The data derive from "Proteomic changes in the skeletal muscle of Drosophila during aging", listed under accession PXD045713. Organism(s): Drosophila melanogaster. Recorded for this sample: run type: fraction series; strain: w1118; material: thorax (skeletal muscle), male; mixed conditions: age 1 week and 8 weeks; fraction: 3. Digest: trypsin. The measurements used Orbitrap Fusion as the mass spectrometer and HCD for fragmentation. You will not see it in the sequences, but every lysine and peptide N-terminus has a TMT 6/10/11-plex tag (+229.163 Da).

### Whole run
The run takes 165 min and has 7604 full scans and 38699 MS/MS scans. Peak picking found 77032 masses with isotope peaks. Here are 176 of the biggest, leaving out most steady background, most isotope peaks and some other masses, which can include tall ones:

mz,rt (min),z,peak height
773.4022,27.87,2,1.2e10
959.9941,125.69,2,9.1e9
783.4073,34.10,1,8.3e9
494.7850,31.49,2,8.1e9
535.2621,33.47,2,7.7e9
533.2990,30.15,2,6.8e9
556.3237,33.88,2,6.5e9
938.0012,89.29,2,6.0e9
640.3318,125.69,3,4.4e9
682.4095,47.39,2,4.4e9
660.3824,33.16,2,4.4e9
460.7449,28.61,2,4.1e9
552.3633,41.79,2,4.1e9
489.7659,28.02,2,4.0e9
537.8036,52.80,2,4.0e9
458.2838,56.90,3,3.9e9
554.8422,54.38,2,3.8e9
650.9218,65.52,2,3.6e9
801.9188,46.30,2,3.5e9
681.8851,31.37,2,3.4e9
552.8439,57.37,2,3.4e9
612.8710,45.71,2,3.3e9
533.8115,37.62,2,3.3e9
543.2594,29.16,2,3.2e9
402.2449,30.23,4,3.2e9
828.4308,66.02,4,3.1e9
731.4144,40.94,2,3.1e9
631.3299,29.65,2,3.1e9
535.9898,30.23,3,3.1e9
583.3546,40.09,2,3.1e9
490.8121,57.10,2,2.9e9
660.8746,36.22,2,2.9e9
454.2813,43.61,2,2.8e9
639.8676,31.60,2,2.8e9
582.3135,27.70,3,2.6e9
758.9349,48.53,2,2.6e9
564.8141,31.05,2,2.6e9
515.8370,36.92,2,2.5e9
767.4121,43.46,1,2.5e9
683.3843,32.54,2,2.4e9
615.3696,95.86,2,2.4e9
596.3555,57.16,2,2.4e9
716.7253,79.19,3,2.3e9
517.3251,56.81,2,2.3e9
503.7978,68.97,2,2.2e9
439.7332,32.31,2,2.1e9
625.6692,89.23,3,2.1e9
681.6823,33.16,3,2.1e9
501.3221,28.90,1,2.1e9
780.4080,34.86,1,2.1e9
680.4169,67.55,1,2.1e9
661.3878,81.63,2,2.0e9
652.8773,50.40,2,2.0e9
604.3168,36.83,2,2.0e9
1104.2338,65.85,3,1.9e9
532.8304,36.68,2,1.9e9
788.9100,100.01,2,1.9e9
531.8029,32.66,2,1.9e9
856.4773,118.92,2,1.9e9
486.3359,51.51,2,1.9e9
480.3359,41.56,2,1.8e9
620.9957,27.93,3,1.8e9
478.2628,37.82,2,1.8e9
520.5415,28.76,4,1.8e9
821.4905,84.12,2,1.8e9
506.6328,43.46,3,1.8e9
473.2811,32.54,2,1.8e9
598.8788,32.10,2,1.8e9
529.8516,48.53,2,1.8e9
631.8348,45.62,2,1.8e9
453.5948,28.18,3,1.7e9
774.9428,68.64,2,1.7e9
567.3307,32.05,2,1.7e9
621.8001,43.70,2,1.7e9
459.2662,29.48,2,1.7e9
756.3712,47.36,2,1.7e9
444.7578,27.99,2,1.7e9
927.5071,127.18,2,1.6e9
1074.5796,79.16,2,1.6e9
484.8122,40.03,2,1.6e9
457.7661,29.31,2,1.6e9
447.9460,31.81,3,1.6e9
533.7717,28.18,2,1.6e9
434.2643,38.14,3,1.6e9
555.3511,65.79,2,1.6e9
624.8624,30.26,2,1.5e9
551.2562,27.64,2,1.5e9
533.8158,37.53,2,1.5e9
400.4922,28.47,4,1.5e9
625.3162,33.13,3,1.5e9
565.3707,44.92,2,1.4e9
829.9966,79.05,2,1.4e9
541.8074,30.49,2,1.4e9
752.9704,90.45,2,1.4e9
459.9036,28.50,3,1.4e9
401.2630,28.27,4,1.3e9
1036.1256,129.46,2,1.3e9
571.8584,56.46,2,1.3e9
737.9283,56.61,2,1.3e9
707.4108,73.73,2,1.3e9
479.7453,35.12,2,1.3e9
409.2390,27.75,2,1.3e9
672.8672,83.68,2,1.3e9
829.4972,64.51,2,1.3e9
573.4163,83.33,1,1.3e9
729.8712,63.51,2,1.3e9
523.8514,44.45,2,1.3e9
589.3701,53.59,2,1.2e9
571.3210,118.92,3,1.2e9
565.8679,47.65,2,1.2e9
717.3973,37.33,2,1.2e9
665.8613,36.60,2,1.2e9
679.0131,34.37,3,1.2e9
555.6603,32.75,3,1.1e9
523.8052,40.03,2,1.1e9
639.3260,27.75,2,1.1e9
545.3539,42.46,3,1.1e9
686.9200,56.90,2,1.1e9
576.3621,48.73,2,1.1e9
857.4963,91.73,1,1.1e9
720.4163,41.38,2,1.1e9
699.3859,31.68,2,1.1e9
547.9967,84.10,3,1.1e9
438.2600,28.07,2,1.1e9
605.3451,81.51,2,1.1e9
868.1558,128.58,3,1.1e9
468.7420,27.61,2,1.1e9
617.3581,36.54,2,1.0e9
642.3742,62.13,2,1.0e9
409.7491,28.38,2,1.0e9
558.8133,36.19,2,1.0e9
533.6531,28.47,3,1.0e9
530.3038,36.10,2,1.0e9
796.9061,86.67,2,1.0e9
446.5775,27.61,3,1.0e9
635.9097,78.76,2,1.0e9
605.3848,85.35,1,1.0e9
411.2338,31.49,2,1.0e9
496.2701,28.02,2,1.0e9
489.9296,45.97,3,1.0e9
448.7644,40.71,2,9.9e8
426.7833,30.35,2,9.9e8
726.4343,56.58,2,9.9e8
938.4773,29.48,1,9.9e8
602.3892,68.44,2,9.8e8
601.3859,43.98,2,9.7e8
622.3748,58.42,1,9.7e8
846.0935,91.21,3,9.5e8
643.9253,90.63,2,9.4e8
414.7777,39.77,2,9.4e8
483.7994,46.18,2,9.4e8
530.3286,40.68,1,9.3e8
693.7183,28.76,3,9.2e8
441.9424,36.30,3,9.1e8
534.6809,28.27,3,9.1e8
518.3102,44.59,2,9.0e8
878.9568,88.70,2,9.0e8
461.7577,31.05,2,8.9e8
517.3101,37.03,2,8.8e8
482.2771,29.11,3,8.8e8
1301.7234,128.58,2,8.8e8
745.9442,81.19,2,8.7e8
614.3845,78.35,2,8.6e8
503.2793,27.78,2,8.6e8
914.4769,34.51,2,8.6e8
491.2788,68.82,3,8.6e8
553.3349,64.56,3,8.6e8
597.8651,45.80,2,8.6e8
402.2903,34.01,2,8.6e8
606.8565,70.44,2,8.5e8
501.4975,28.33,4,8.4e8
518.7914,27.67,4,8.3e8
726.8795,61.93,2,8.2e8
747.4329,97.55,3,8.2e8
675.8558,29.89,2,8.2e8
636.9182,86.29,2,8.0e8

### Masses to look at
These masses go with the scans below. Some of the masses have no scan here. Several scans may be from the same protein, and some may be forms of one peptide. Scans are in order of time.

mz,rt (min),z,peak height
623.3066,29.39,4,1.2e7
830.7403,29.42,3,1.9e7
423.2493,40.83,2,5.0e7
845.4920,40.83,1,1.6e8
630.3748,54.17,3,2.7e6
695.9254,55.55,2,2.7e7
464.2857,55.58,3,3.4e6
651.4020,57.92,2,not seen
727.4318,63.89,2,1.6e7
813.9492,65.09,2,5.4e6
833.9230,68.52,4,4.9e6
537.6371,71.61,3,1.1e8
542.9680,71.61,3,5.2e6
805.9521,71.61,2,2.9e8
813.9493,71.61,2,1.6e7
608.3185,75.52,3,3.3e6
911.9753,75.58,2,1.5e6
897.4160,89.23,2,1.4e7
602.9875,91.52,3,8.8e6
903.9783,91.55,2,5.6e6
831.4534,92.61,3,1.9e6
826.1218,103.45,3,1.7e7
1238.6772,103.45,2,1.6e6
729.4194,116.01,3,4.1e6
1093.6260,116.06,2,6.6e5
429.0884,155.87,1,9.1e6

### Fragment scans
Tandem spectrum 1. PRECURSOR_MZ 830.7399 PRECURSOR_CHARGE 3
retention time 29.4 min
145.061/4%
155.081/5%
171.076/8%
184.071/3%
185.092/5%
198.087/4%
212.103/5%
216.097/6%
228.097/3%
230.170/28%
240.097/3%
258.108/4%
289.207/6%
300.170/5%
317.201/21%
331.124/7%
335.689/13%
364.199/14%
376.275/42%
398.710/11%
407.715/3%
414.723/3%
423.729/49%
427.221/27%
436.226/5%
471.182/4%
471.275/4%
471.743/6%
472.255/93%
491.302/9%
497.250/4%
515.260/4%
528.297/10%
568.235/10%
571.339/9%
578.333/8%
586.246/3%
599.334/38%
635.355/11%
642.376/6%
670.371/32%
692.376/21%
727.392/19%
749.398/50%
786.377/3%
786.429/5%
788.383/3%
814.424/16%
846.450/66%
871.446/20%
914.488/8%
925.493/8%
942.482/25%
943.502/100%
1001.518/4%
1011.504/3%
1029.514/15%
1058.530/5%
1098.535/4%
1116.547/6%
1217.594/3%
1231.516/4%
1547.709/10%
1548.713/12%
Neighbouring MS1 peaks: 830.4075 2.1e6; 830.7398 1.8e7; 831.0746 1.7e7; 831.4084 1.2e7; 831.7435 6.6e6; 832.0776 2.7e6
Top candidate: SPGGAAGSGASSTSGADPPGGGSDK [0.99]
From: Caseinolytic protease chaperone subunit, isoform C (ClpX, A0A0B4LID7)
Annotation:
GS internal: 145.061
PG internal: 155.081
AGS-H2O internal: 198.087
PGG internal: 212.103
AGS internal: 216.097
whole tag: 230.170
a1: 289.207
b1: 317.201
SGAD internal: 331.124
y1: 376.275
y7-H2O++: 414.723
y7++: 423.729
PGGGSD internal: 471.182
b3: 471.275
y8++: 472.255
y2: 491.302
b4: 528.297
a5: 571.339
y3: 578.333
b5: 599.334
y4: 635.355
a6: 642.376
b6: 670.371
y5: 692.376
b7: 727.392
y6: 749.398
a8: 786.429
b8: 814.424
y7: 846.450
b9: 871.446
a10: 914.488
y8-H2O: 925.493
b10: 942.482
y8: 943.502
a11: 1001.518
b11-H2O: 1011.504
b11: 1029.514
y9: 1058.530
b12-H2O: 1098.535
b12: 1116.547
b13: 1217.594
b17: 1547.709
b17 isotope: 1548.713

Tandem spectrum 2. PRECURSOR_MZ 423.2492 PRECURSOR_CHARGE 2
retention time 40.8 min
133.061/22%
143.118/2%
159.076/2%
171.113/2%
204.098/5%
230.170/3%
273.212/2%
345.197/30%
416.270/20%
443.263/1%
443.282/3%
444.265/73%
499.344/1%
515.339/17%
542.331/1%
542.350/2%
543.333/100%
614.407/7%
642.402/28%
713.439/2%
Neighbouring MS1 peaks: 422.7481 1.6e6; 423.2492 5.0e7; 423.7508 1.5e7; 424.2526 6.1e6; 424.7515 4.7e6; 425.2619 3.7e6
Top candidate: DVVVAGG [0.95]
From: Fasciclin-1 (Fas1, P10674)
Annotation:
y2: 133.061
VA-CO internal: 143.118
VA internal: 171.113
y3: 204.098
whole tag: 230.170
b1: 345.197
a2: 416.270
b2: 444.265
a3: 515.339
b3: 543.333
a4: 614.407
b4: 642.402
b5: 713.439

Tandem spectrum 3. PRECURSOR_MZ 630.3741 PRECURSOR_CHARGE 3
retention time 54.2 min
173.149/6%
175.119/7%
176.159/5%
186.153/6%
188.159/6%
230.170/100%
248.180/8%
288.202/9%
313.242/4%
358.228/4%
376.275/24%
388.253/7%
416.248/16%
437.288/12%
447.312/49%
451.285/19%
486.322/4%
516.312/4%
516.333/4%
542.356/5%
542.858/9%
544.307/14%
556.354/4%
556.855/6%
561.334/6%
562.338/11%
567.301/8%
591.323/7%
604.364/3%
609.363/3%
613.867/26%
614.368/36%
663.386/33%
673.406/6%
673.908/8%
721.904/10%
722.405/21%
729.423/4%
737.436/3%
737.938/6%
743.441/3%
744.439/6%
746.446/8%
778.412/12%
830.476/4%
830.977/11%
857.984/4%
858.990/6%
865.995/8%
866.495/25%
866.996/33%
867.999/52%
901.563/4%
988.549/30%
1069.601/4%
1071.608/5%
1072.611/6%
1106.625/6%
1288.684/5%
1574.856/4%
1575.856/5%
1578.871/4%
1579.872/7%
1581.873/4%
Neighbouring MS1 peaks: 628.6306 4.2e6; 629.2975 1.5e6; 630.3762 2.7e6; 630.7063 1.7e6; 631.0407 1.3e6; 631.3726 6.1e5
Top candidate: WQKPIDTDAK [0.99]
From: Signal peptidase complex subunit 1 (Spase12, Q9VAL0)
Annotation:
whole tag: 230.170
y1: 376.275
a1: 388.253
b1: 416.248
y2: 447.312
b3++: 451.285
a2: 516.312
b2: 544.307
b5++: 556.354
b5++ isotope: 556.855
y3: 562.338
b6++: 613.867
b6++ isotope: 614.368
y4: 663.386
y8++: 673.406
y8++ isotope: 673.908
b8++: 721.904
y9++: 737.436
y5: 778.412
b3: 901.563
y7: 988.549

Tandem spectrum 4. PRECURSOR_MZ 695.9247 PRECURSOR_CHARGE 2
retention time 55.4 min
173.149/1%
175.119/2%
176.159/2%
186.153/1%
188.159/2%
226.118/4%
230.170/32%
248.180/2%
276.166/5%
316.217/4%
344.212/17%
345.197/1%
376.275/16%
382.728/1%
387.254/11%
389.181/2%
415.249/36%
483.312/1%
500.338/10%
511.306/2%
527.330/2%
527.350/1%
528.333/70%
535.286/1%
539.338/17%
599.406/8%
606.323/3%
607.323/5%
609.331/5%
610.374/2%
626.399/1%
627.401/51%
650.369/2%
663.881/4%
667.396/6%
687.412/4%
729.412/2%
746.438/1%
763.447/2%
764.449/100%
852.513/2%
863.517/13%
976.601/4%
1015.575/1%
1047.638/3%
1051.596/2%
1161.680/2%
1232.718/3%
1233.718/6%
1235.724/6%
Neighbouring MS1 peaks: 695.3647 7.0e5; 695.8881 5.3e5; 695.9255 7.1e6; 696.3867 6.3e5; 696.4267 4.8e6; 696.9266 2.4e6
Top candidate: NALVPQYK [0.99]
From: Caseinolytic protease chaperone subunit, isoform C (ClpX, A0A0B4LID7)
Annotation:
PQ internal: 226.118
whole tag: 230.170
a1: 316.217
b1: 344.212
y1: 376.275
y4++: 382.728
a2: 387.254
PQY internal: 389.181
b2: 415.249
a3: 500.338
b3-NH3: 511.306
b3: 528.333
y2: 539.338
a4: 599.406
b4-NH3: 610.374
b4: 627.401
y3-NH3: 650.369
y3: 667.396
prec-NH3++: 687.412
y4-H2O: 746.438
y4: 764.449
b6: 852.513
y5: 863.517
y6: 976.601
b7: 1015.575
y7: 1047.638

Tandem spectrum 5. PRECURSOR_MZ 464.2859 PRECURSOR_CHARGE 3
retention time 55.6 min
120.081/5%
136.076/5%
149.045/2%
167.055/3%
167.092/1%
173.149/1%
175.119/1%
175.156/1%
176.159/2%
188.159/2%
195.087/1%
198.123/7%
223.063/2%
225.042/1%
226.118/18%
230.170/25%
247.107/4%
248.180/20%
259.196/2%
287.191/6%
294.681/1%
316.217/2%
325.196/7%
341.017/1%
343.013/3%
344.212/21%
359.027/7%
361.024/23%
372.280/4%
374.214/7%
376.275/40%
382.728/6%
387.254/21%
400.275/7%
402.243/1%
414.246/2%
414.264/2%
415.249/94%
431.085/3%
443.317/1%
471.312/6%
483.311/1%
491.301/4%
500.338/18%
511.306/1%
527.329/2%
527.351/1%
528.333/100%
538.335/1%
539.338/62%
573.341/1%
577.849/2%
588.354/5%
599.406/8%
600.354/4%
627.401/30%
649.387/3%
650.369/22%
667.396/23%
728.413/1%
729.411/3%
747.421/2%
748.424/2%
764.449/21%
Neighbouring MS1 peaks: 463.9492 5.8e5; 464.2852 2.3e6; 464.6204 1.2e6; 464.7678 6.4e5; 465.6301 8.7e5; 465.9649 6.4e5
Same neutral mass as scan 4, in a different charge state and at about the same time. The peaks in common include scan 4's b2, b3, b4, y1, y2, y3, y4 and y4++.
Top candidate: NALVPQYK [0.99]
From: Caseinolytic protease chaperone subunit, isoform C (ClpX, A0A0B4LID7)
Annotation:
imm(Y): 136.076
PQ-CO internal: 198.123
PQ internal: 226.118
whole tag: 230.170
a1: 316.217
b1: 344.212
y4-NH3++: 374.214
y1: 376.275
y4++: 382.728
a2: 387.254
b2: 415.249
a3: 500.338
b3-NH3: 511.306
b3: 528.333
y2: 539.338
a4: 599.406
b4: 627.401
y3-H2O: 649.387
y3-NH3: 650.369
y3: 667.396
y4-NH3: 747.421
y4: 764.449

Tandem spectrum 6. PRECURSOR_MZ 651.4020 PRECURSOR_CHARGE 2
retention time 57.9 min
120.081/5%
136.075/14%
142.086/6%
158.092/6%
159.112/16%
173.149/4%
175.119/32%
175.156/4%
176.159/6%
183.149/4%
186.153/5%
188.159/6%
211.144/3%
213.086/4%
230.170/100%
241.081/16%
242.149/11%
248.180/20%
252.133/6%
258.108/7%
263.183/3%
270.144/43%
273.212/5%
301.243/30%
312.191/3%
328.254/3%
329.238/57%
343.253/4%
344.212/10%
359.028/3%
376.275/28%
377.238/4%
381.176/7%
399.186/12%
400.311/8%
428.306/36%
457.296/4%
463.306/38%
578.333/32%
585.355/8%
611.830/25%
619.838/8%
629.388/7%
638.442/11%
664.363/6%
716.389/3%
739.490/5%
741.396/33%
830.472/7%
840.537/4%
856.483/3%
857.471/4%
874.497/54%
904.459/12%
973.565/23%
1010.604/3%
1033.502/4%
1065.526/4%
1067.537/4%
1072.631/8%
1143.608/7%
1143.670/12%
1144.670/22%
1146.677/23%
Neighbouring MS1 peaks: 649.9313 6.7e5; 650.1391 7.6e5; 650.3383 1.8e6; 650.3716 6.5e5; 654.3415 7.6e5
Top candidate: VVPITTTSVR [0.99]
From: Protein sidekick (sdk, O97394)
Annotation:
y1-NH3: 158.092
y1: 175.119
whole tag: 230.170
a1: 301.243
PIT internal: 312.191
b1: 329.238
a2: 400.311
b2: 428.306
b4: 638.442
y6: 664.363
b5: 739.490
b6: 840.537
y8-H2O: 856.483
y8-NH3: 857.471
y8: 874.497
y9: 973.565
b8-H2O: 1010.604

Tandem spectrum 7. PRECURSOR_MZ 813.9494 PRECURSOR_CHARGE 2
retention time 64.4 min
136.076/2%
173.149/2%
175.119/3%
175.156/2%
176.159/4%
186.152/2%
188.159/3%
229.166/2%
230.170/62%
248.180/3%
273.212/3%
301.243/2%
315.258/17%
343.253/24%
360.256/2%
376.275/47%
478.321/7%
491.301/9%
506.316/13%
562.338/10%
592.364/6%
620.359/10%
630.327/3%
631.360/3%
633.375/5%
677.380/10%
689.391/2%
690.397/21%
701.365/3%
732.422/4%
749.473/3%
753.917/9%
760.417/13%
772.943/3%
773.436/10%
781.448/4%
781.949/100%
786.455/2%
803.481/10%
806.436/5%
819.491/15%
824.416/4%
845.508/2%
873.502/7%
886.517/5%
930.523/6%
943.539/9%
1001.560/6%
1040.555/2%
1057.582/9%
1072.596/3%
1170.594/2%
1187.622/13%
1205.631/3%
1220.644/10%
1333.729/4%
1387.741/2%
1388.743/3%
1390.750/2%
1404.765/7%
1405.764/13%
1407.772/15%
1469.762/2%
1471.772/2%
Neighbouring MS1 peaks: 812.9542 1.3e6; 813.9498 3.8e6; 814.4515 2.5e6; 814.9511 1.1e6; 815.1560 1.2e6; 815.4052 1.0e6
Top candidate: LYNGM(+15.99)IGAADK [0.99]
From: Mitochondrial pyruvate carrier (Mpc2a, Q9VHB1)
Annotation:
imm(Y): 136.076
whole tag: 230.170
a1: 315.258
b1: 343.253
y1: 376.275
a2: 478.321
y2: 491.301
b2: 506.316
y3: 562.338
a3: 592.364
b3: 620.359
y4: 633.375
b4: 677.380
y5: 690.397
b5-CH4SO: 760.417
prec-CH4SO++: 781.949
y6-NH3: 786.455
y6: 803.481
b5: 824.416
b6-CH4SO: 873.502
y7-CH4SO: 886.517
b7-CH4SO: 930.523
y8-CH4SO: 943.539
b8-CH4SO: 1001.560
y9-CH4SO: 1057.582
b9-CH4SO: 1072.596
b10-CH4SO: 1187.622
y10-CH4SO: 1220.644

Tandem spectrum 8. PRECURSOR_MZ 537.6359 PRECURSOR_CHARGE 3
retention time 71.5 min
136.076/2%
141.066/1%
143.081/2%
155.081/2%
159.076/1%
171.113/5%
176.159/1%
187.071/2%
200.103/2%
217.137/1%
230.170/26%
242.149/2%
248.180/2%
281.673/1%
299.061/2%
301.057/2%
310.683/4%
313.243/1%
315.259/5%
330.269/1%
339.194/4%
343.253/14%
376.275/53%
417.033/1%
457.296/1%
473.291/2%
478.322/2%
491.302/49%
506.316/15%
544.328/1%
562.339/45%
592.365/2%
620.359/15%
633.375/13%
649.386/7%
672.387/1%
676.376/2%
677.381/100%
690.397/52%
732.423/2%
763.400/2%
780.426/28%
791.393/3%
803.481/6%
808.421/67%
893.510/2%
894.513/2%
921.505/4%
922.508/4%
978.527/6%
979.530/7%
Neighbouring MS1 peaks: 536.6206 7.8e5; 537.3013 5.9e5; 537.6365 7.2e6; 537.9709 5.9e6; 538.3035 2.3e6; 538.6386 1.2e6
Relative to scan 7, the neutral mass is about 16.00 Da lighter. Shared peaks include scan 7's b3, b4, y1, y2, y3, y4, y5 and y6. Shifted by that mass: that scan's b5 to 808.421.
Top candidate: LYNGMIGAADK [0.99]
From: Mitochondrial pyruvate carrier (Mpc2a, Q9VHB1)
Annotation:
imm(Y): 136.076
AA internal: 143.081
AD-CO internal: 159.076
IG internal: 171.113
AD internal: 187.071
GAA internal: 200.103
whole tag: 230.170
IGA internal: 242.149
y3++: 281.673
a1: 315.259
b1: 343.253
y1: 376.275
y2-H2O: 473.291
a2: 478.322
y2: 491.302
b2: 506.316
y3-H2O: 544.328
y3: 562.339
a3: 592.365
b3: 620.359
y4: 633.375
a4: 649.386
y5-H2O: 672.387
b4: 677.381
y5: 690.397
a5: 780.426
b5-NH3: 791.393
y6: 803.481
b5: 808.421
a6: 893.510
a6 isotope: 894.513
b6: 921.505
b6 isotope: 922.508
b7: 978.527
b7 isotope: 979.530

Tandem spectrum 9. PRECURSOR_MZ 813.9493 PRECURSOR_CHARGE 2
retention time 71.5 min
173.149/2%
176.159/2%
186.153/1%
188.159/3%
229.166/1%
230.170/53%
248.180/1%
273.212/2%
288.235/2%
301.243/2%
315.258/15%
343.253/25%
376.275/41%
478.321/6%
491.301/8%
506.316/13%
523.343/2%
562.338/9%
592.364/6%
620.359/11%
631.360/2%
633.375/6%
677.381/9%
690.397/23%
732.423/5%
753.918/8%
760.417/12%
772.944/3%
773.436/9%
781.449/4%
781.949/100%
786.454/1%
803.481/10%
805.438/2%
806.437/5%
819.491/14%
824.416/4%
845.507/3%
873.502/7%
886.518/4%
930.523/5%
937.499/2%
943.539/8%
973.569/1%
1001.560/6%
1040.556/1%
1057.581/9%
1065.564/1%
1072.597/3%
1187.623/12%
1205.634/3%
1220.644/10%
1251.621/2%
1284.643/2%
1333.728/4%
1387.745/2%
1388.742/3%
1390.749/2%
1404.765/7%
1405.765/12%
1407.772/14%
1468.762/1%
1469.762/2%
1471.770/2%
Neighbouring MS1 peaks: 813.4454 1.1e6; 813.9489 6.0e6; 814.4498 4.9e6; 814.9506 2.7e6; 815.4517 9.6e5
Same precursor as scan 7, but 7 min later. The peaks in common include that scan's b4, b5, y1, y2, y3, y4, y5 and y6.
Top candidate: LYNGM(+15.99)IGAADK [0.99]
From: Mitochondrial pyruvate carrier (Mpc2a, Q9VHB1)
Annotation:
whole tag: 230.170
a1: 315.258
b1: 343.253
y1: 376.275
a2: 478.321
y2: 491.301
b2: 506.316
y3: 562.338
a3: 592.364
b3: 620.359
y4: 633.375
b4: 677.381
y5: 690.397
b5-CH4SO: 760.417
prec-CH4SO++: 781.949
y6-NH3: 786.454
y6: 803.481
prec-NH3++: 805.438
b5: 824.416
b6-CH4SO: 873.502
y7-CH4SO: 886.518
b7-CH4SO: 930.523
b6: 937.499
y8-CH4SO: 943.539
b8-CH4SO: 1001.560
y9-CH4SO: 1057.581
b8: 1065.564
b9-CH4SO: 1072.597
b10-CH4SO: 1187.623
y10-CH4SO: 1220.644
b10: 1251.621
y10: 1284.643

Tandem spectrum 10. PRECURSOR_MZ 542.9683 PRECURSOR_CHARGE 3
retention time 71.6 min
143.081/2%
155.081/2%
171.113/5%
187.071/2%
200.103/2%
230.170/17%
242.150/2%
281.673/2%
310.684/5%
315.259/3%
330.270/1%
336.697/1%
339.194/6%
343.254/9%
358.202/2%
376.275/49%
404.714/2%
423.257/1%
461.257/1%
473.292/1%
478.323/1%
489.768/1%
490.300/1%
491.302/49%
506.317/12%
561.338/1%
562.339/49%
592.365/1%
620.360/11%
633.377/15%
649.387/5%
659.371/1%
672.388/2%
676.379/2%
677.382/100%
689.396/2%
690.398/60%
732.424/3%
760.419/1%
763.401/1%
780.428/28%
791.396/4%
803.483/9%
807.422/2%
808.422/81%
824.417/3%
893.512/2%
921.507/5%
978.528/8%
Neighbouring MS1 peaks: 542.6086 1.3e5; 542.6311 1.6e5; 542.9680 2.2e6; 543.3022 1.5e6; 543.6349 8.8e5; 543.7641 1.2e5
The same neutral mass as scan 9, at another charge and at about the same time. Shared peaks include that scan's b4, b5, y1, y2, y3, y4, y5 and y6.
Top candidate: LYNGM(+15.99)IGAADK [0.99]
From: Mitochondrial pyruvate carrier (Mpc2a, Q9VHB1)
Annotation:
AA internal: 143.081
IG internal: 171.113
AD internal: 187.071
GAA internal: 200.103
whole tag: 230.170
IGA internal: 242.150
y3++: 281.673
a1: 315.259
y5-H2O++: 336.697
b1: 343.254
y1: 376.275
y2-H2O: 473.292
a2: 478.323
y2: 491.302
b2: 506.317
y3: 562.339
a3: 592.365
b3: 620.360
y4: 633.377
a4: 649.387
b4-H2O: 659.371
y5-H2O: 672.388
b4: 677.382
y5: 690.398
b5-CH4SO: 760.419
y6: 803.483
b5: 824.417

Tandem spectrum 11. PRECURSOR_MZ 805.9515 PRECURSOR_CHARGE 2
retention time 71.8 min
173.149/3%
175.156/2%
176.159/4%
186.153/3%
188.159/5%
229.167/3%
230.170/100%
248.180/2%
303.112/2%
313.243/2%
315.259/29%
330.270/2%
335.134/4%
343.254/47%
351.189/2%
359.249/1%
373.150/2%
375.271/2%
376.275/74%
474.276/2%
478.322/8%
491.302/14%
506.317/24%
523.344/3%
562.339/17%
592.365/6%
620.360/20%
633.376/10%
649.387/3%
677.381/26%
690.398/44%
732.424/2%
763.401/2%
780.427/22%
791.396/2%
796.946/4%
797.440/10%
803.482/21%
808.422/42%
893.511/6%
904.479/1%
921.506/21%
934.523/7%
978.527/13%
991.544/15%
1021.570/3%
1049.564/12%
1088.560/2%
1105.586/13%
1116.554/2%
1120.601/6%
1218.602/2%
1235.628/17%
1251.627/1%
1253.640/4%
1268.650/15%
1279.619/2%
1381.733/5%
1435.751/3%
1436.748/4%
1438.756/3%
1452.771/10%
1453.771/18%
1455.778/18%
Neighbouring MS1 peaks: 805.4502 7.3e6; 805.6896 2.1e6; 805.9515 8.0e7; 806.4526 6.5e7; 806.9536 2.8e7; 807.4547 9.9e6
Same neutral mass as scan 8, at another charge and at about the same time. Recurring here: that scan's b6, b7, y1, y2, y3, y4, y5 and y6.
Top candidate: LYNGMIGAADK [0.99]
From: Mitochondrial pyruvate carrier (Mpc2a, Q9VHB1)
Annotation:
whole tag: 230.170
NGM internal: 303.112
a1: 315.259
YNG internal: 335.134
b1: 343.254
y1-NH3: 359.249
y1: 376.275
y2-NH3: 474.276
a2: 478.322
y2: 491.302
b2: 506.317
y3: 562.339
a3: 592.365
b3: 620.360
y4: 633.376
a4: 649.387
b4: 677.381
y5: 690.398
a5: 780.427
b5-NH3: 791.396
prec-H2O++: 796.946
prec-NH3++: 797.440
y6: 803.482
b5: 808.422
a6: 893.511
b6-NH3: 904.479
b6: 921.506
y7: 934.523
b7: 978.527
y8: 991.544
a8: 1021.570
b8: 1049.564
y9-NH3: 1088.560
y9: 1105.586
b9: 1120.601
b10-NH3: 1218.602
b10: 1235.628
y10-NH3: 1251.627
y10: 1268.650

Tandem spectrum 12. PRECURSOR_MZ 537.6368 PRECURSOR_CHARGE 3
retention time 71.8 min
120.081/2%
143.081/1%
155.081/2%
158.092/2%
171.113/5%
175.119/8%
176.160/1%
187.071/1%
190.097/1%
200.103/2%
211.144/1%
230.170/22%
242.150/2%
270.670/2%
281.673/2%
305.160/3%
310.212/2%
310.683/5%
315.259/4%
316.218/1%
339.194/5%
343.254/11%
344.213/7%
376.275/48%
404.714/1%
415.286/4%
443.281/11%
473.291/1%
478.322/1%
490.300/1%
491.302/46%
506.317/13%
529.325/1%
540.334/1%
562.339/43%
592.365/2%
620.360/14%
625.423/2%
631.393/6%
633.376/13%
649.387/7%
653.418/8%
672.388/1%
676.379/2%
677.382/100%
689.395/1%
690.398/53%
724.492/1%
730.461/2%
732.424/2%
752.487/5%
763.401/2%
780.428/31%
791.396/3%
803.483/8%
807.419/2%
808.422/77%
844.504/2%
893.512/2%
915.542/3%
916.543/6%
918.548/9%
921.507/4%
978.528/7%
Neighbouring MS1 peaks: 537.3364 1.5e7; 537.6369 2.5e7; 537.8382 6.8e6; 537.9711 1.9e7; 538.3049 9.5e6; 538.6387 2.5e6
Same neutral mass as scan 11, in a different charge state and at about the same time. Shared peaks include that scan's b6, b7, y1, y2, y3, y4, y5 and y6.
Top candidate: LYNGMIGAADK [0.99]
From: Mitochondrial pyruvate carrier (Mpc2a, Q9VHB1)
Annotation:
AA internal: 143.081
IG internal: 171.113
AD internal: 187.071
GAA internal: 200.103
whole tag: 230.170
IGA internal: 242.150
y3++: 281.673
a1: 315.259
b1: 343.254
y1: 376.275
y2-H2O: 473.291
a2: 478.322
y2: 491.302
b2: 506.317
y3: 562.339
a3: 592.365
b3: 620.360
y4: 633.376
a4: 649.387
y5-H2O: 672.388
b4: 677.382
y5: 690.398
a5: 780.428
b5-NH3: 791.396
y6: 803.483
b5: 808.422
a6: 893.512
b6: 921.507
b7: 978.528

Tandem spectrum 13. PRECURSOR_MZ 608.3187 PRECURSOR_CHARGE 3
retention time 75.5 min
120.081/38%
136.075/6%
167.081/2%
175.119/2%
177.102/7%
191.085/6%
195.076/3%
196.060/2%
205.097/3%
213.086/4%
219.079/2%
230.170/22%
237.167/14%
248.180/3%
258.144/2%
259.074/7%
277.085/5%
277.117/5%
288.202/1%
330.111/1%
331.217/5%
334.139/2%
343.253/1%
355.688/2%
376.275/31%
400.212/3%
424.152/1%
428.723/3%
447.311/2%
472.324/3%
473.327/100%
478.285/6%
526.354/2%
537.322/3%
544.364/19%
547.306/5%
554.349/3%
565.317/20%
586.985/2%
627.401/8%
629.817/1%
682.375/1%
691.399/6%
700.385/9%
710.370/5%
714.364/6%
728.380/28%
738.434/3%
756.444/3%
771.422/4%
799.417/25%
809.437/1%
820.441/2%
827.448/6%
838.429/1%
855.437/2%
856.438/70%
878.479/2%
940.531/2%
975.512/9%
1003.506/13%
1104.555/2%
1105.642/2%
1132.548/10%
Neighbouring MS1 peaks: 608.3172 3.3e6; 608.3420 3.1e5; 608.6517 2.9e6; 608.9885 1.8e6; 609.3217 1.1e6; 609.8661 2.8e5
Top candidate: TFSYAGFEM(+15.99)APK [0.99]
From: T-complex protein 1 subunit eta (CCT7, Q9VHL2)
Annotation:
imm(F): 120.081
imm(Y): 136.075
GF-CO internal: 177.102
M(+15.99)A-CO internal: 191.085
GF internal: 205.097
M(+15.99)A internal: 219.079
whole tag: 230.170
y2++: 237.167
EM(+15.99)-H2O internal: 259.074
EM(+15.99) internal: 277.085
FE internal: 277.117
b1: 331.217
GFE internal: 334.139
y1: 376.275
FEM(+15.99) internal: 424.152
y2: 473.327
b2: 478.285
y3-H2O: 526.354
a3: 537.322
y3: 544.364
b3-H2O: 547.306
b3: 565.317
prec-CH4SO+++: 586.985
y4-CH4SO: 627.401
y9++: 629.817
y4: 691.399
a4: 700.385
b4-H2O: 710.370
b4: 728.380
y5-CH4SO: 756.444
a5: 771.422
b5: 799.417
y5: 820.441
b6-H2O: 838.429
b6: 856.438
a7: 975.512
b7: 1003.506
a8: 1104.555
b8: 1132.548

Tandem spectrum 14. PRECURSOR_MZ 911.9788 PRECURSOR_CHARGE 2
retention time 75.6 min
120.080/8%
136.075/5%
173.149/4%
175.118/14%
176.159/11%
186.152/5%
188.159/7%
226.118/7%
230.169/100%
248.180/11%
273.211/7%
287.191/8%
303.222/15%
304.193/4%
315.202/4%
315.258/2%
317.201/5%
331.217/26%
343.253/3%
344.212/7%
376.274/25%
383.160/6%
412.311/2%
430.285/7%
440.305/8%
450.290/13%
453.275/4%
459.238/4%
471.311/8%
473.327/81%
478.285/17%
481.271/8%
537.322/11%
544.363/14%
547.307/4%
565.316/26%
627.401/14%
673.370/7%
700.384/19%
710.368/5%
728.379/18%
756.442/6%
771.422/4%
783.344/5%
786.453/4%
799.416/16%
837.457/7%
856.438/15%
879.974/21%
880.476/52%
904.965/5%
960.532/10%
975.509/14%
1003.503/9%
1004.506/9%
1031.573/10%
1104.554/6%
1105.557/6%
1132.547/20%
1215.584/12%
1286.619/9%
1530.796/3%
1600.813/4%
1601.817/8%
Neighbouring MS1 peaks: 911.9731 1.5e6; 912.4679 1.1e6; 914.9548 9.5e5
Same neutral mass as scan 13, at another charge and at about the same time. Shared peaks include scan 13's b4, b5, b6, b7, b8, y1, y2 and y3.
Top candidate: TFSYAGFEM(+15.99)APK [0.99]
From: T-complex protein 1 subunit eta (CCT7, Q9VHL2)
Annotation:
imm(F): 120.080
imm(Y): 136.075
whole tag: 230.169
a1: 303.222
b1: 331.217
y1: 376.274
a2: 450.290
y2: 473.327
b2: 478.285
a3: 537.322
y3: 544.363
b3-H2O: 547.307
b3: 565.316
y4-CH4SO: 627.401
a4: 700.384
b4-H2O: 710.368
b4: 728.379
y5-CH4SO: 756.442
a5: 771.422
b5: 799.416
b6: 856.438
prec-CH4SO++: 879.974
y7-CH4SO: 960.532
a7: 975.509
b7: 1003.503
b7 isotope: 1004.506
y8-CH4SO: 1031.573
a8: 1104.554
a8 isotope: 1105.557
b8: 1132.547
b9-CH4SO: 1215.584
b10-CH4SO: 1286.619

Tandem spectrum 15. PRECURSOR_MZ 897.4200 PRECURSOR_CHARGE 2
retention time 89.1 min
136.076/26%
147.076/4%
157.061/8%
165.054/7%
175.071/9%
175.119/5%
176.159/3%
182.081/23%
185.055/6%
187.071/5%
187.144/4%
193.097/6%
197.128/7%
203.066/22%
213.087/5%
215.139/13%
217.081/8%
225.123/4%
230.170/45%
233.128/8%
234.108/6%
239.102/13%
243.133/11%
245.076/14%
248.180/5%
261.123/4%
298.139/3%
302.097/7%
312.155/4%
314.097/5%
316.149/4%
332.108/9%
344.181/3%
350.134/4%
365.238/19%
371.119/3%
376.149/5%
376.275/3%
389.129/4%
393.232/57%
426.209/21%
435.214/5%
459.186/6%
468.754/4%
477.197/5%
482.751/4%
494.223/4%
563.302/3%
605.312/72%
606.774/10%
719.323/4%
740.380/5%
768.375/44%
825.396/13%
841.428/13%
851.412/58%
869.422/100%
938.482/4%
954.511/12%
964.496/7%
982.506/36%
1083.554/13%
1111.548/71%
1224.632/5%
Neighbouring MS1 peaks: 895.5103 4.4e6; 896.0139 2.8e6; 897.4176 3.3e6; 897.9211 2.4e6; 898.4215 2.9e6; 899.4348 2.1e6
Top candidate: YPDYTIEISDEGY [0.99]
From: Sex-regulated protein janus-A (janA, P20348)
Annotation:
imm(Y): 136.076
SD-CO internal: 175.071
y1: 182.081
SD-H2O internal: 185.055
EG internal: 187.071
TI-CO internal: 187.144
TI-H2O internal: 197.128
SD internal: 203.066
PD internal: 213.087
TI internal: 215.139
DE-CO internal: 217.081
IE-H2O internal: 225.123
whole tag: 230.170
y2: 239.102
IE internal: 243.133
DE internal: 245.076
ISD-H2O internal: 298.139
DEG internal: 302.097
SDE-H2O internal: 314.097
ISD internal: 316.149
SDE internal: 332.108
TIE internal: 344.181
y3-H2O: 350.134
a1: 365.238
PDY internal: 376.149
SDEG internal: 389.129
b1: 393.232
PDYT internal: 477.197
b3: 605.312
PDYTIE internal: 719.323
a4: 740.380
b4: 768.375
a5: 841.428
b5-H2O: 851.412
b5: 869.422
a6: 954.511
b6-H2O: 964.496
b6: 982.506
a7: 1083.554
b7: 1111.548
b8: 1224.632

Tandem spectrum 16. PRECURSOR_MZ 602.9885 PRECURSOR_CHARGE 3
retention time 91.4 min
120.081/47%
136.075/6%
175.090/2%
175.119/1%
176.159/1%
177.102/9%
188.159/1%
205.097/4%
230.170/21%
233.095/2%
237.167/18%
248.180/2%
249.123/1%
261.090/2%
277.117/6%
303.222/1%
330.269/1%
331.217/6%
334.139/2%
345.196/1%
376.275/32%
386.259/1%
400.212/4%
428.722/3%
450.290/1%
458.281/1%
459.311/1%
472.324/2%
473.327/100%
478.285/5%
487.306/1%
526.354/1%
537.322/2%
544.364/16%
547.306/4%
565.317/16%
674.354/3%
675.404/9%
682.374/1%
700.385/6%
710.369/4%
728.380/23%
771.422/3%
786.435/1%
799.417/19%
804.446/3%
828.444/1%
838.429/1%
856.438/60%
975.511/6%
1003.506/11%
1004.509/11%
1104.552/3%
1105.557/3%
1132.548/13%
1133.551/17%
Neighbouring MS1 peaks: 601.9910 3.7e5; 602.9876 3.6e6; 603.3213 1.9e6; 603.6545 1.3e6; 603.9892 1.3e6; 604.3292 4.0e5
Against scan 13, the neutral mass is about 15.99 Da lighter. Shared peaks include scan 13's b5, b6, b7, b8, y1, y2, y2++ and y3. Shifted by that mass: scan 13's y4 to 675.404, y5 to 804.446.
Top candidate: TFSYAGFEMAPK [0.99]
From: T-complex protein 1 subunit eta (CCT7, Q9VHL2)
Annotation:
imm(F): 120.081
imm(Y): 136.075
GF-CO internal: 177.102
GF internal: 205.097
whole tag: 230.170
EM-CO internal: 233.095
y2++: 237.167
FE-CO internal: 249.123
EM internal: 261.090
FE internal: 277.117
a1: 303.222
b1: 331.217
GFE internal: 334.139
y1: 376.275
a2: 450.290
y2: 473.327
b2: 478.285
y3-H2O: 526.354
a3: 537.322
y3: 544.364
b3-H2O: 547.306
b3: 565.317
y4: 675.404
a4: 700.385
b4-H2O: 710.369
b4: 728.380
a5: 771.422
y5-H2O: 786.435
b5: 799.417
y5: 804.446
a6: 828.444
b6-H2O: 838.429
b6: 856.438
a7: 975.511
b7: 1003.506
b7 isotope: 1004.509
a8: 1104.552
a8 isotope: 1105.557
b8: 1132.548
b8 isotope: 1133.551

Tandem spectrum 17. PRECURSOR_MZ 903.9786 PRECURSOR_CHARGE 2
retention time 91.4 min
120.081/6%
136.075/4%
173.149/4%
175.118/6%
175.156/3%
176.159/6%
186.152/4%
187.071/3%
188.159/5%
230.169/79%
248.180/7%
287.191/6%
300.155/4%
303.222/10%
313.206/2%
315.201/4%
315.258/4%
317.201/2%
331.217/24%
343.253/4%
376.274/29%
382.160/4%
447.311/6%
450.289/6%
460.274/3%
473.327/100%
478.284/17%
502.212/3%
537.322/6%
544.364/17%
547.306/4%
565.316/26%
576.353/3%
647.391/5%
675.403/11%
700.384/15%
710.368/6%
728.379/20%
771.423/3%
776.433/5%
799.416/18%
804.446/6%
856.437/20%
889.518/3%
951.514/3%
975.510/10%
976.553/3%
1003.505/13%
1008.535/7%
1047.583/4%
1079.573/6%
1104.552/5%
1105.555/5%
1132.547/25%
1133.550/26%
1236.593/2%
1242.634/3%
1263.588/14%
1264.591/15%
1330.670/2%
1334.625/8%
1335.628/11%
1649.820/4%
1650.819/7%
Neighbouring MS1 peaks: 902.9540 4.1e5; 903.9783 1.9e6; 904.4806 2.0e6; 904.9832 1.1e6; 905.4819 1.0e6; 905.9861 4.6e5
Same neutral mass as scan 16, at another charge and at about the same time. Recurring here: that scan's b6, b7, b8, y1, y2, y3, y4 and y5.
Top candidate: TFSYAGFEMAPK [0.99]
From: T-complex protein 1 subunit eta (CCT7, Q9VHL2)
Annotation:
imm(F): 120.081
imm(Y): 136.075
whole tag: 230.169
a1: 303.222
b1: 331.217
y1: 376.274
a2: 450.289
b2-H2O: 460.274
y2: 473.327
b2: 478.284
a3: 537.322
y3: 544.364
b3-H2O: 547.306
b3: 565.316
y4: 675.403
a4: 700.384
b4-H2O: 710.368
b4: 728.379
a5: 771.423
b5: 799.416
y5: 804.446
b6: 856.437
y6: 951.514
a7: 975.510
b7: 1003.505
y7: 1008.535
y8: 1079.573
a8: 1104.552
a8 isotope: 1105.555
b8: 1132.547
b8 isotope: 1133.550
y9: 1242.634
b9: 1263.588
b9 isotope: 1264.591
b10: 1334.625
b10 isotope: 1335.628

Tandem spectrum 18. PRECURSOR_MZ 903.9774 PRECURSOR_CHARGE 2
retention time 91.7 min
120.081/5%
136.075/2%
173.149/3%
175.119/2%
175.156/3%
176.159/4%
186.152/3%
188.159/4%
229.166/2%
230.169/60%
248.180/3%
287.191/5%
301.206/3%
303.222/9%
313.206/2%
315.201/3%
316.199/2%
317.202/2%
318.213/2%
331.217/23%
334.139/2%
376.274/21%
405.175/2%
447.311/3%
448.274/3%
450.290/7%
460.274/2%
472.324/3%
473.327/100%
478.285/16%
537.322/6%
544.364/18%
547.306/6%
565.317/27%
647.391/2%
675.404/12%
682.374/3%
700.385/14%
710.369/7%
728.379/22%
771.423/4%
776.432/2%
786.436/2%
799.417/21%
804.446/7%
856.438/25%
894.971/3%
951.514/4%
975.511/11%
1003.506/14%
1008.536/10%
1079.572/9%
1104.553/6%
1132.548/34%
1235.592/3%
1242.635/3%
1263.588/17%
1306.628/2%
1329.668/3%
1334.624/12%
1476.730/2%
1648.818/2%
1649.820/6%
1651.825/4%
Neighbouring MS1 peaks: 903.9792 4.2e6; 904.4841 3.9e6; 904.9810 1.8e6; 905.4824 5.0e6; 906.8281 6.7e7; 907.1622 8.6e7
Same precursor as scan 17 and at about the same time. Shared peaks include that scan's y2, y3, y4, y5, y6, y7, y8 and y9.
Top candidate: TFSYAGFEMAPK [0.99]
From: T-complex protein 1 subunit eta (CCT7, Q9VHL2)
Annotation:
imm(F): 120.081
imm(Y): 136.075
whole tag: 230.169
a1: 303.222
b1: 331.217
GFE internal: 334.139
y1: 376.274
AGFE internal: 405.175
a2: 450.290
b2-H2O: 460.274
y2: 473.327
b2: 478.285
a3: 537.322
y3: 544.364
b3-H2O: 547.306
b3: 565.317
y4: 675.404
a4: 700.385
b4-H2O: 710.369
b4: 728.379
a5: 771.423
y5-H2O: 786.436
b5: 799.417
y5: 804.446
b6: 856.438
prec-H2O++: 894.971
y6: 951.514
a7: 975.511
b7: 1003.506
y7: 1008.536
y8: 1079.572
a8: 1104.553
b8: 1132.548
a9: 1235.592
y9: 1242.635
b9: 1263.588
a10: 1306.628
y10: 1329.668
b10: 1334.624
y11: 1476.730

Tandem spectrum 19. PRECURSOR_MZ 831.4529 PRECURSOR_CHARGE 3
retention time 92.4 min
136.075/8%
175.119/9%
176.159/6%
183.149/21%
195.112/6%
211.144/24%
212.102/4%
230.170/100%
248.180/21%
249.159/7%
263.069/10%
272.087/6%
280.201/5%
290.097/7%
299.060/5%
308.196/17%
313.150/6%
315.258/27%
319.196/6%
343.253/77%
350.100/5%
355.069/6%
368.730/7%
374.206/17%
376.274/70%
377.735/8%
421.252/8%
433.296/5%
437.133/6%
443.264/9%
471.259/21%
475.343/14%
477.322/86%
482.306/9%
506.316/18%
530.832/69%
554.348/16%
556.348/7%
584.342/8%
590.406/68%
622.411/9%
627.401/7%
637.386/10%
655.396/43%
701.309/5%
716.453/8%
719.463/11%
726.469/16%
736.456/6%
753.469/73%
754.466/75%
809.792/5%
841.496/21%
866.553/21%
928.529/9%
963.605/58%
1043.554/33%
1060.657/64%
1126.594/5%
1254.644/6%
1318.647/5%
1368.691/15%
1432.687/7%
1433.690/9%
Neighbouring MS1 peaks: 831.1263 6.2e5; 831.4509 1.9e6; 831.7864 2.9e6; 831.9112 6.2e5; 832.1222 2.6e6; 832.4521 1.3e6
Top candidate: LPNTVSSDM(+15.99)AGNPPLYITK [0.99]
From: Fasciclin-1 (Fas1, P10674)
Annotation:
imm(Y): 136.075
PL-CO internal: 183.149
PP internal: 195.112
PL internal: 211.144
PN internal: 212.102
whole tag: 230.170
DM(+15.99) internal: 263.069
SSD-H2O internal: 272.087
SSD internal: 290.097
PPL internal: 308.196
PNT internal: 313.150
a1: 315.258
b1: 343.253
SDM(+15.99) internal: 350.100
PLY internal: 374.206
y1: 376.274
SSDM(+15.99) internal: 437.133
PPLY internal: 471.259
y2: 477.322
y6++: 482.306
y7++: 530.832
b3: 554.348
PPLYI internal: 584.342
y3: 590.406
a4: 627.401
b4-H2O: 637.386
b4: 655.396
a5: 726.469
b5-H2O: 736.456
y4: 753.469
b5: 754.466
b6: 841.496
y5: 866.553
b7: 928.529
y6: 963.605
b8: 1043.554
y7: 1060.657
b9-CH4SO: 1126.594
b11-CH4SO: 1254.644
b11: 1318.647
b12-CH4SO: 1368.691
b12: 1432.687
b12 isotope: 1433.690

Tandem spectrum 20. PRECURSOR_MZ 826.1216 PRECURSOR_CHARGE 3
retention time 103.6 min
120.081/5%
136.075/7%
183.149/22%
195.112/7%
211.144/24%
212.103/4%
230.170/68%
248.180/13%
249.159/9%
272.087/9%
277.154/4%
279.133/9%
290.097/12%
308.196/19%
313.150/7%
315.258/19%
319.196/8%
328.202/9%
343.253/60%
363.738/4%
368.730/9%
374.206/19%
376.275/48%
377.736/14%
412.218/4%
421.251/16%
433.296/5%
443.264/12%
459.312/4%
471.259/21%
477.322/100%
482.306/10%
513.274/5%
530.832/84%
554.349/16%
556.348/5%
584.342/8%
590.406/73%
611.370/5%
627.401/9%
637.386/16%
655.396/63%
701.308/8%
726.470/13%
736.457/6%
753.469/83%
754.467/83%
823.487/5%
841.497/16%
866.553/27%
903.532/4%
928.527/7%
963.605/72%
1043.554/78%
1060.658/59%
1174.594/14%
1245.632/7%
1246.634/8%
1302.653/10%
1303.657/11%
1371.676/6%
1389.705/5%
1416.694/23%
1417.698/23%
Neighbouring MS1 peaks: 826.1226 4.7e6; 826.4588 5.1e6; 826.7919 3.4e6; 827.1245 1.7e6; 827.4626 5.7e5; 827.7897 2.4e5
Compared with scan 19, this peptide measures about 15.99 Da lighter. Shared peaks include that scan's y2, y3, y4, y5, y6, y6++, y7 and y7++. Shifted by that mass: scan 19's b11 to 1302.653, b12 to 1416.694.
Top candidate: LPNTVSSDMAGNPPLYITK [0.99]
From: Fasciclin-1 (Fas1, P10674)
Annotation:
imm(Y): 136.075
PL-CO internal: 183.149
PP internal: 195.112
PL internal: 211.144
PN internal: 212.103
whole tag: 230.170
LY-CO internal: 249.159
SSD-H2O internal: 272.087
LY internal: 277.154
SSD internal: 290.097
PPL internal: 308.196
PNT internal: 313.150
a1: 315.258
b1: 343.253
PLY internal: 374.206
y1: 376.275
PNTV internal: 412.218
y2-H2O: 459.312
PPLY internal: 471.259
y2: 477.322
y6++: 482.306
y7++: 530.832
b3: 554.349
PPLYI internal: 584.342
y3: 590.406
a4: 627.401
b4-H2O: 637.386
b4: 655.396
a5: 726.470
b5-H2O: 736.457
y4: 753.469
b5: 754.467
b6-H2O: 823.487
b6: 841.497
y5: 866.553
b7: 928.527
y6: 963.605
b8: 1043.554
y7: 1060.658
b9: 1174.594
b10: 1245.632
b10 isotope: 1246.634
b11: 1302.653
b11 isotope: 1303.657
b12: 1416.694
b12 isotope: 1417.698

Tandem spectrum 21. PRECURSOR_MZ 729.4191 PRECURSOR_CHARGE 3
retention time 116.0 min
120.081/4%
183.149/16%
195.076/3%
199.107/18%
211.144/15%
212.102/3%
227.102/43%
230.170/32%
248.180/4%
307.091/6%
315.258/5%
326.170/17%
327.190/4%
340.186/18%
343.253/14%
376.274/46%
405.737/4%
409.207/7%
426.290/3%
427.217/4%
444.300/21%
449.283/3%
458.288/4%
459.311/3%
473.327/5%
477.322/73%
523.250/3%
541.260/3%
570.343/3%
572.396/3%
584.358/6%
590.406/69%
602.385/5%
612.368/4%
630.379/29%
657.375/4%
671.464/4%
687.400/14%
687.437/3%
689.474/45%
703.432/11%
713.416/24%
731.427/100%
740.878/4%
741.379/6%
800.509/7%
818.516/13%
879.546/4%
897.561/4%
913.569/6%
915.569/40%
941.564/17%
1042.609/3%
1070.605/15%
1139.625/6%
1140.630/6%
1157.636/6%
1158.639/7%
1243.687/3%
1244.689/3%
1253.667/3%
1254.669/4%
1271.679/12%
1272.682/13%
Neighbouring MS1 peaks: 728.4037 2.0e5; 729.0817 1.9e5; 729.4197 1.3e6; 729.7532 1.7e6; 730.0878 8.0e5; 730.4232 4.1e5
Top candidate: LTWTPLESNPEVLTK [0.99]
From: Ubiquitin carboxyl-terminal hydrolase (Uch, P35122)
Annotation:
PL-CO internal: 183.149
TP internal: 199.107
PL internal: 211.144
NP internal: 212.102
PE internal: 227.102
whole tag: 230.170
a1: 315.258
PEV internal: 326.170
PLE internal: 340.186
b1: 343.253
y1: 376.274
b2-H2O: 426.290
PLES internal: 427.217
b2: 444.300
y6-H2O++: 449.283
y6++: 458.288
y2-H2O: 459.311
y2: 477.322
PLESN internal: 541.260
y3-H2O: 572.396
y3: 590.406
a3: 602.385
b3-H2O: 612.368
b3: 630.379
y4-H2O: 671.464
y4: 689.474
a4: 703.432
b4-H2O: 713.416
b4: 731.427
y5-H2O: 800.509
y5: 818.516
y6-H2O: 897.561
a6: 913.569
y6: 915.569
b6: 941.564
a7: 1042.609
b7: 1070.605
b8-H2O: 1139.625
b8-H2O isotope: 1140.630
b8: 1157.636
b8 isotope: 1158.639
a9: 1243.687
a9 isotope: 1244.689
b9-H2O: 1253.667
b9-H2O isotope: 1254.669
b9: 1271.679
b9 isotope: 1272.682

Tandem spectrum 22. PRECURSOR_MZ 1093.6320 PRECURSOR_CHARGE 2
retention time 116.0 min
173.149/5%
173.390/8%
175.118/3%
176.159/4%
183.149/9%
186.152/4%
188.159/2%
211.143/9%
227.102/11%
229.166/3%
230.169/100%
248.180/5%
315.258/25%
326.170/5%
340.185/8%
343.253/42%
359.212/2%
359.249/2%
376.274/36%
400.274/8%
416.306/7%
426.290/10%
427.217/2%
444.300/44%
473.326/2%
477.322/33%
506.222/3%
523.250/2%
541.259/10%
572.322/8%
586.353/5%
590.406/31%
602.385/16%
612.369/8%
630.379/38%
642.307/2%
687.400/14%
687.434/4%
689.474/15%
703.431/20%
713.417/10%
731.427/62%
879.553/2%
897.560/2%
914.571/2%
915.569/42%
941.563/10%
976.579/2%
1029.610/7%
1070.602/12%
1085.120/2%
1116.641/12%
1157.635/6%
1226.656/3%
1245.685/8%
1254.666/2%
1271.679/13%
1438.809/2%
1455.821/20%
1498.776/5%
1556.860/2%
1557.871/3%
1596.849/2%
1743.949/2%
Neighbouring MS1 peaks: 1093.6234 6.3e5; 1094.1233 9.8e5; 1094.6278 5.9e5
Same neutral mass as scan 21, in a different charge state and at about the same time. The peaks in common include scan 21's b7, b8, b9, y1, y2, y3, y4 and y6.
Top candidate: LTWTPLESNPEVLTK [0.90]
From: Ubiquitin carboxyl-terminal hydrolase (Uch, P35122)
Annotation:
PL-CO internal: 183.149
PL internal: 211.143
PE internal: 227.102
whole tag: 230.169
a1: 315.258
PEV internal: 326.170
PLE internal: 340.185
b1: 343.253
y1-NH3: 359.249
y1: 376.274
a2: 416.306
b2-H2O: 426.290
PLES internal: 427.217
b2: 444.300
y2: 477.322
PLESN internal: 541.259
y3: 590.406
a3: 602.385
b3-H2O: 612.369
b3: 630.379
y4: 689.474
a4: 703.431
b4-H2O: 713.417
b4: 731.427
y6-H2O: 897.560
y6: 915.569
b6: 941.563
y7: 1029.610
b7: 1070.602
prec-NH3++: 1085.120
y8: 1116.641
b8: 1157.635
y9: 1245.685
b9: 1271.679
y11: 1455.821
y12: 1556.860
y12 isotope: 1557.871
b12: 1596.849

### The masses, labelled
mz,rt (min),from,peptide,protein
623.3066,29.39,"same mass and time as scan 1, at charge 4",SPGGAAGSGASSTSGADPPGGGSDK,ClpX
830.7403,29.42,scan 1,SPGGAAGSGASSTSGADPPGGGSDK,ClpX
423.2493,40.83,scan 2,DVVVAGG,Fas1
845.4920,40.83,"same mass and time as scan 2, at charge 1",DVVVAGG,Fas1
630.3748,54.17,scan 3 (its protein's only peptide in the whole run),WQKPIDTDAK,Spase12 (rests on one peptide)
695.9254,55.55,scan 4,NALVPQYK,ClpX
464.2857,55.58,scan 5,NALVPQYK,ClpX
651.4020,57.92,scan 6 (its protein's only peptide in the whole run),VVPITTTSVR,sdk (rests on one peptide)
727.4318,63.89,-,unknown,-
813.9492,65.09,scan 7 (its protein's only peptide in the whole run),LYNGM(+15.99)IGAADK,Mpc2a (rests on one peptide)
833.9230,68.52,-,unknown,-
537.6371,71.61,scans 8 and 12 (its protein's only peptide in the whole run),LYNGMIGAADK,Mpc2a (rests on one peptide)
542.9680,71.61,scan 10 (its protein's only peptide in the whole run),LYNGM(+15.99)IGAADK,Mpc2a (rests on one peptide)
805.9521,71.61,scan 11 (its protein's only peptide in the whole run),LYNGMIGAADK,Mpc2a (rests on one peptide)
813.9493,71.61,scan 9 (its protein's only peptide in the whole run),LYNGM(+15.99)IGAADK,Mpc2a (rests on one peptide)
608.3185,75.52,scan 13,TFSYAGFEM(+15.99)APK,CCT7
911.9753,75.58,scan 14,TFSYAGFEM(+15.99)APK,CCT7
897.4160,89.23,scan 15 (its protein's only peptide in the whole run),YPDYTIEISDEGY,janA (rests on one peptide)
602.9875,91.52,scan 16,TFSYAGFEMAPK,CCT7
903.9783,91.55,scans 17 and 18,TFSYAGFEMAPK,CCT7
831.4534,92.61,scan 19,LPNTVSSDM(+15.99)AGNPPLYITK,Fas1
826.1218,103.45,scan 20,LPNTVSSDMAGNPPLYITK,Fas1
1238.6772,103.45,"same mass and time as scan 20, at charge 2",LPNTVSSDMAGNPPLYITK,Fas1
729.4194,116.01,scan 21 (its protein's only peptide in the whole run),LTWTPLESNPEVLTK,Uch (rests on one peptide)
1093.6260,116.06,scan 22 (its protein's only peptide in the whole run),LTWTPLESNPEVLTK,Uch (rests on one peptide)
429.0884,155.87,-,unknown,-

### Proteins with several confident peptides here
- Scans 1, 4 and 5: 2 peptides of Caseinolytic protease chaperone subunit, isoform C (ClpX, A0A0B4LID7). These scans cover residues 109-133 and 558-565 of its 679 residues.
- Scans 2, 19 and 20: 2 peptides of Fasciclin-1 (Fas1, P10674). These scans cover residues 89-107 and 621-627 of its 652 residues.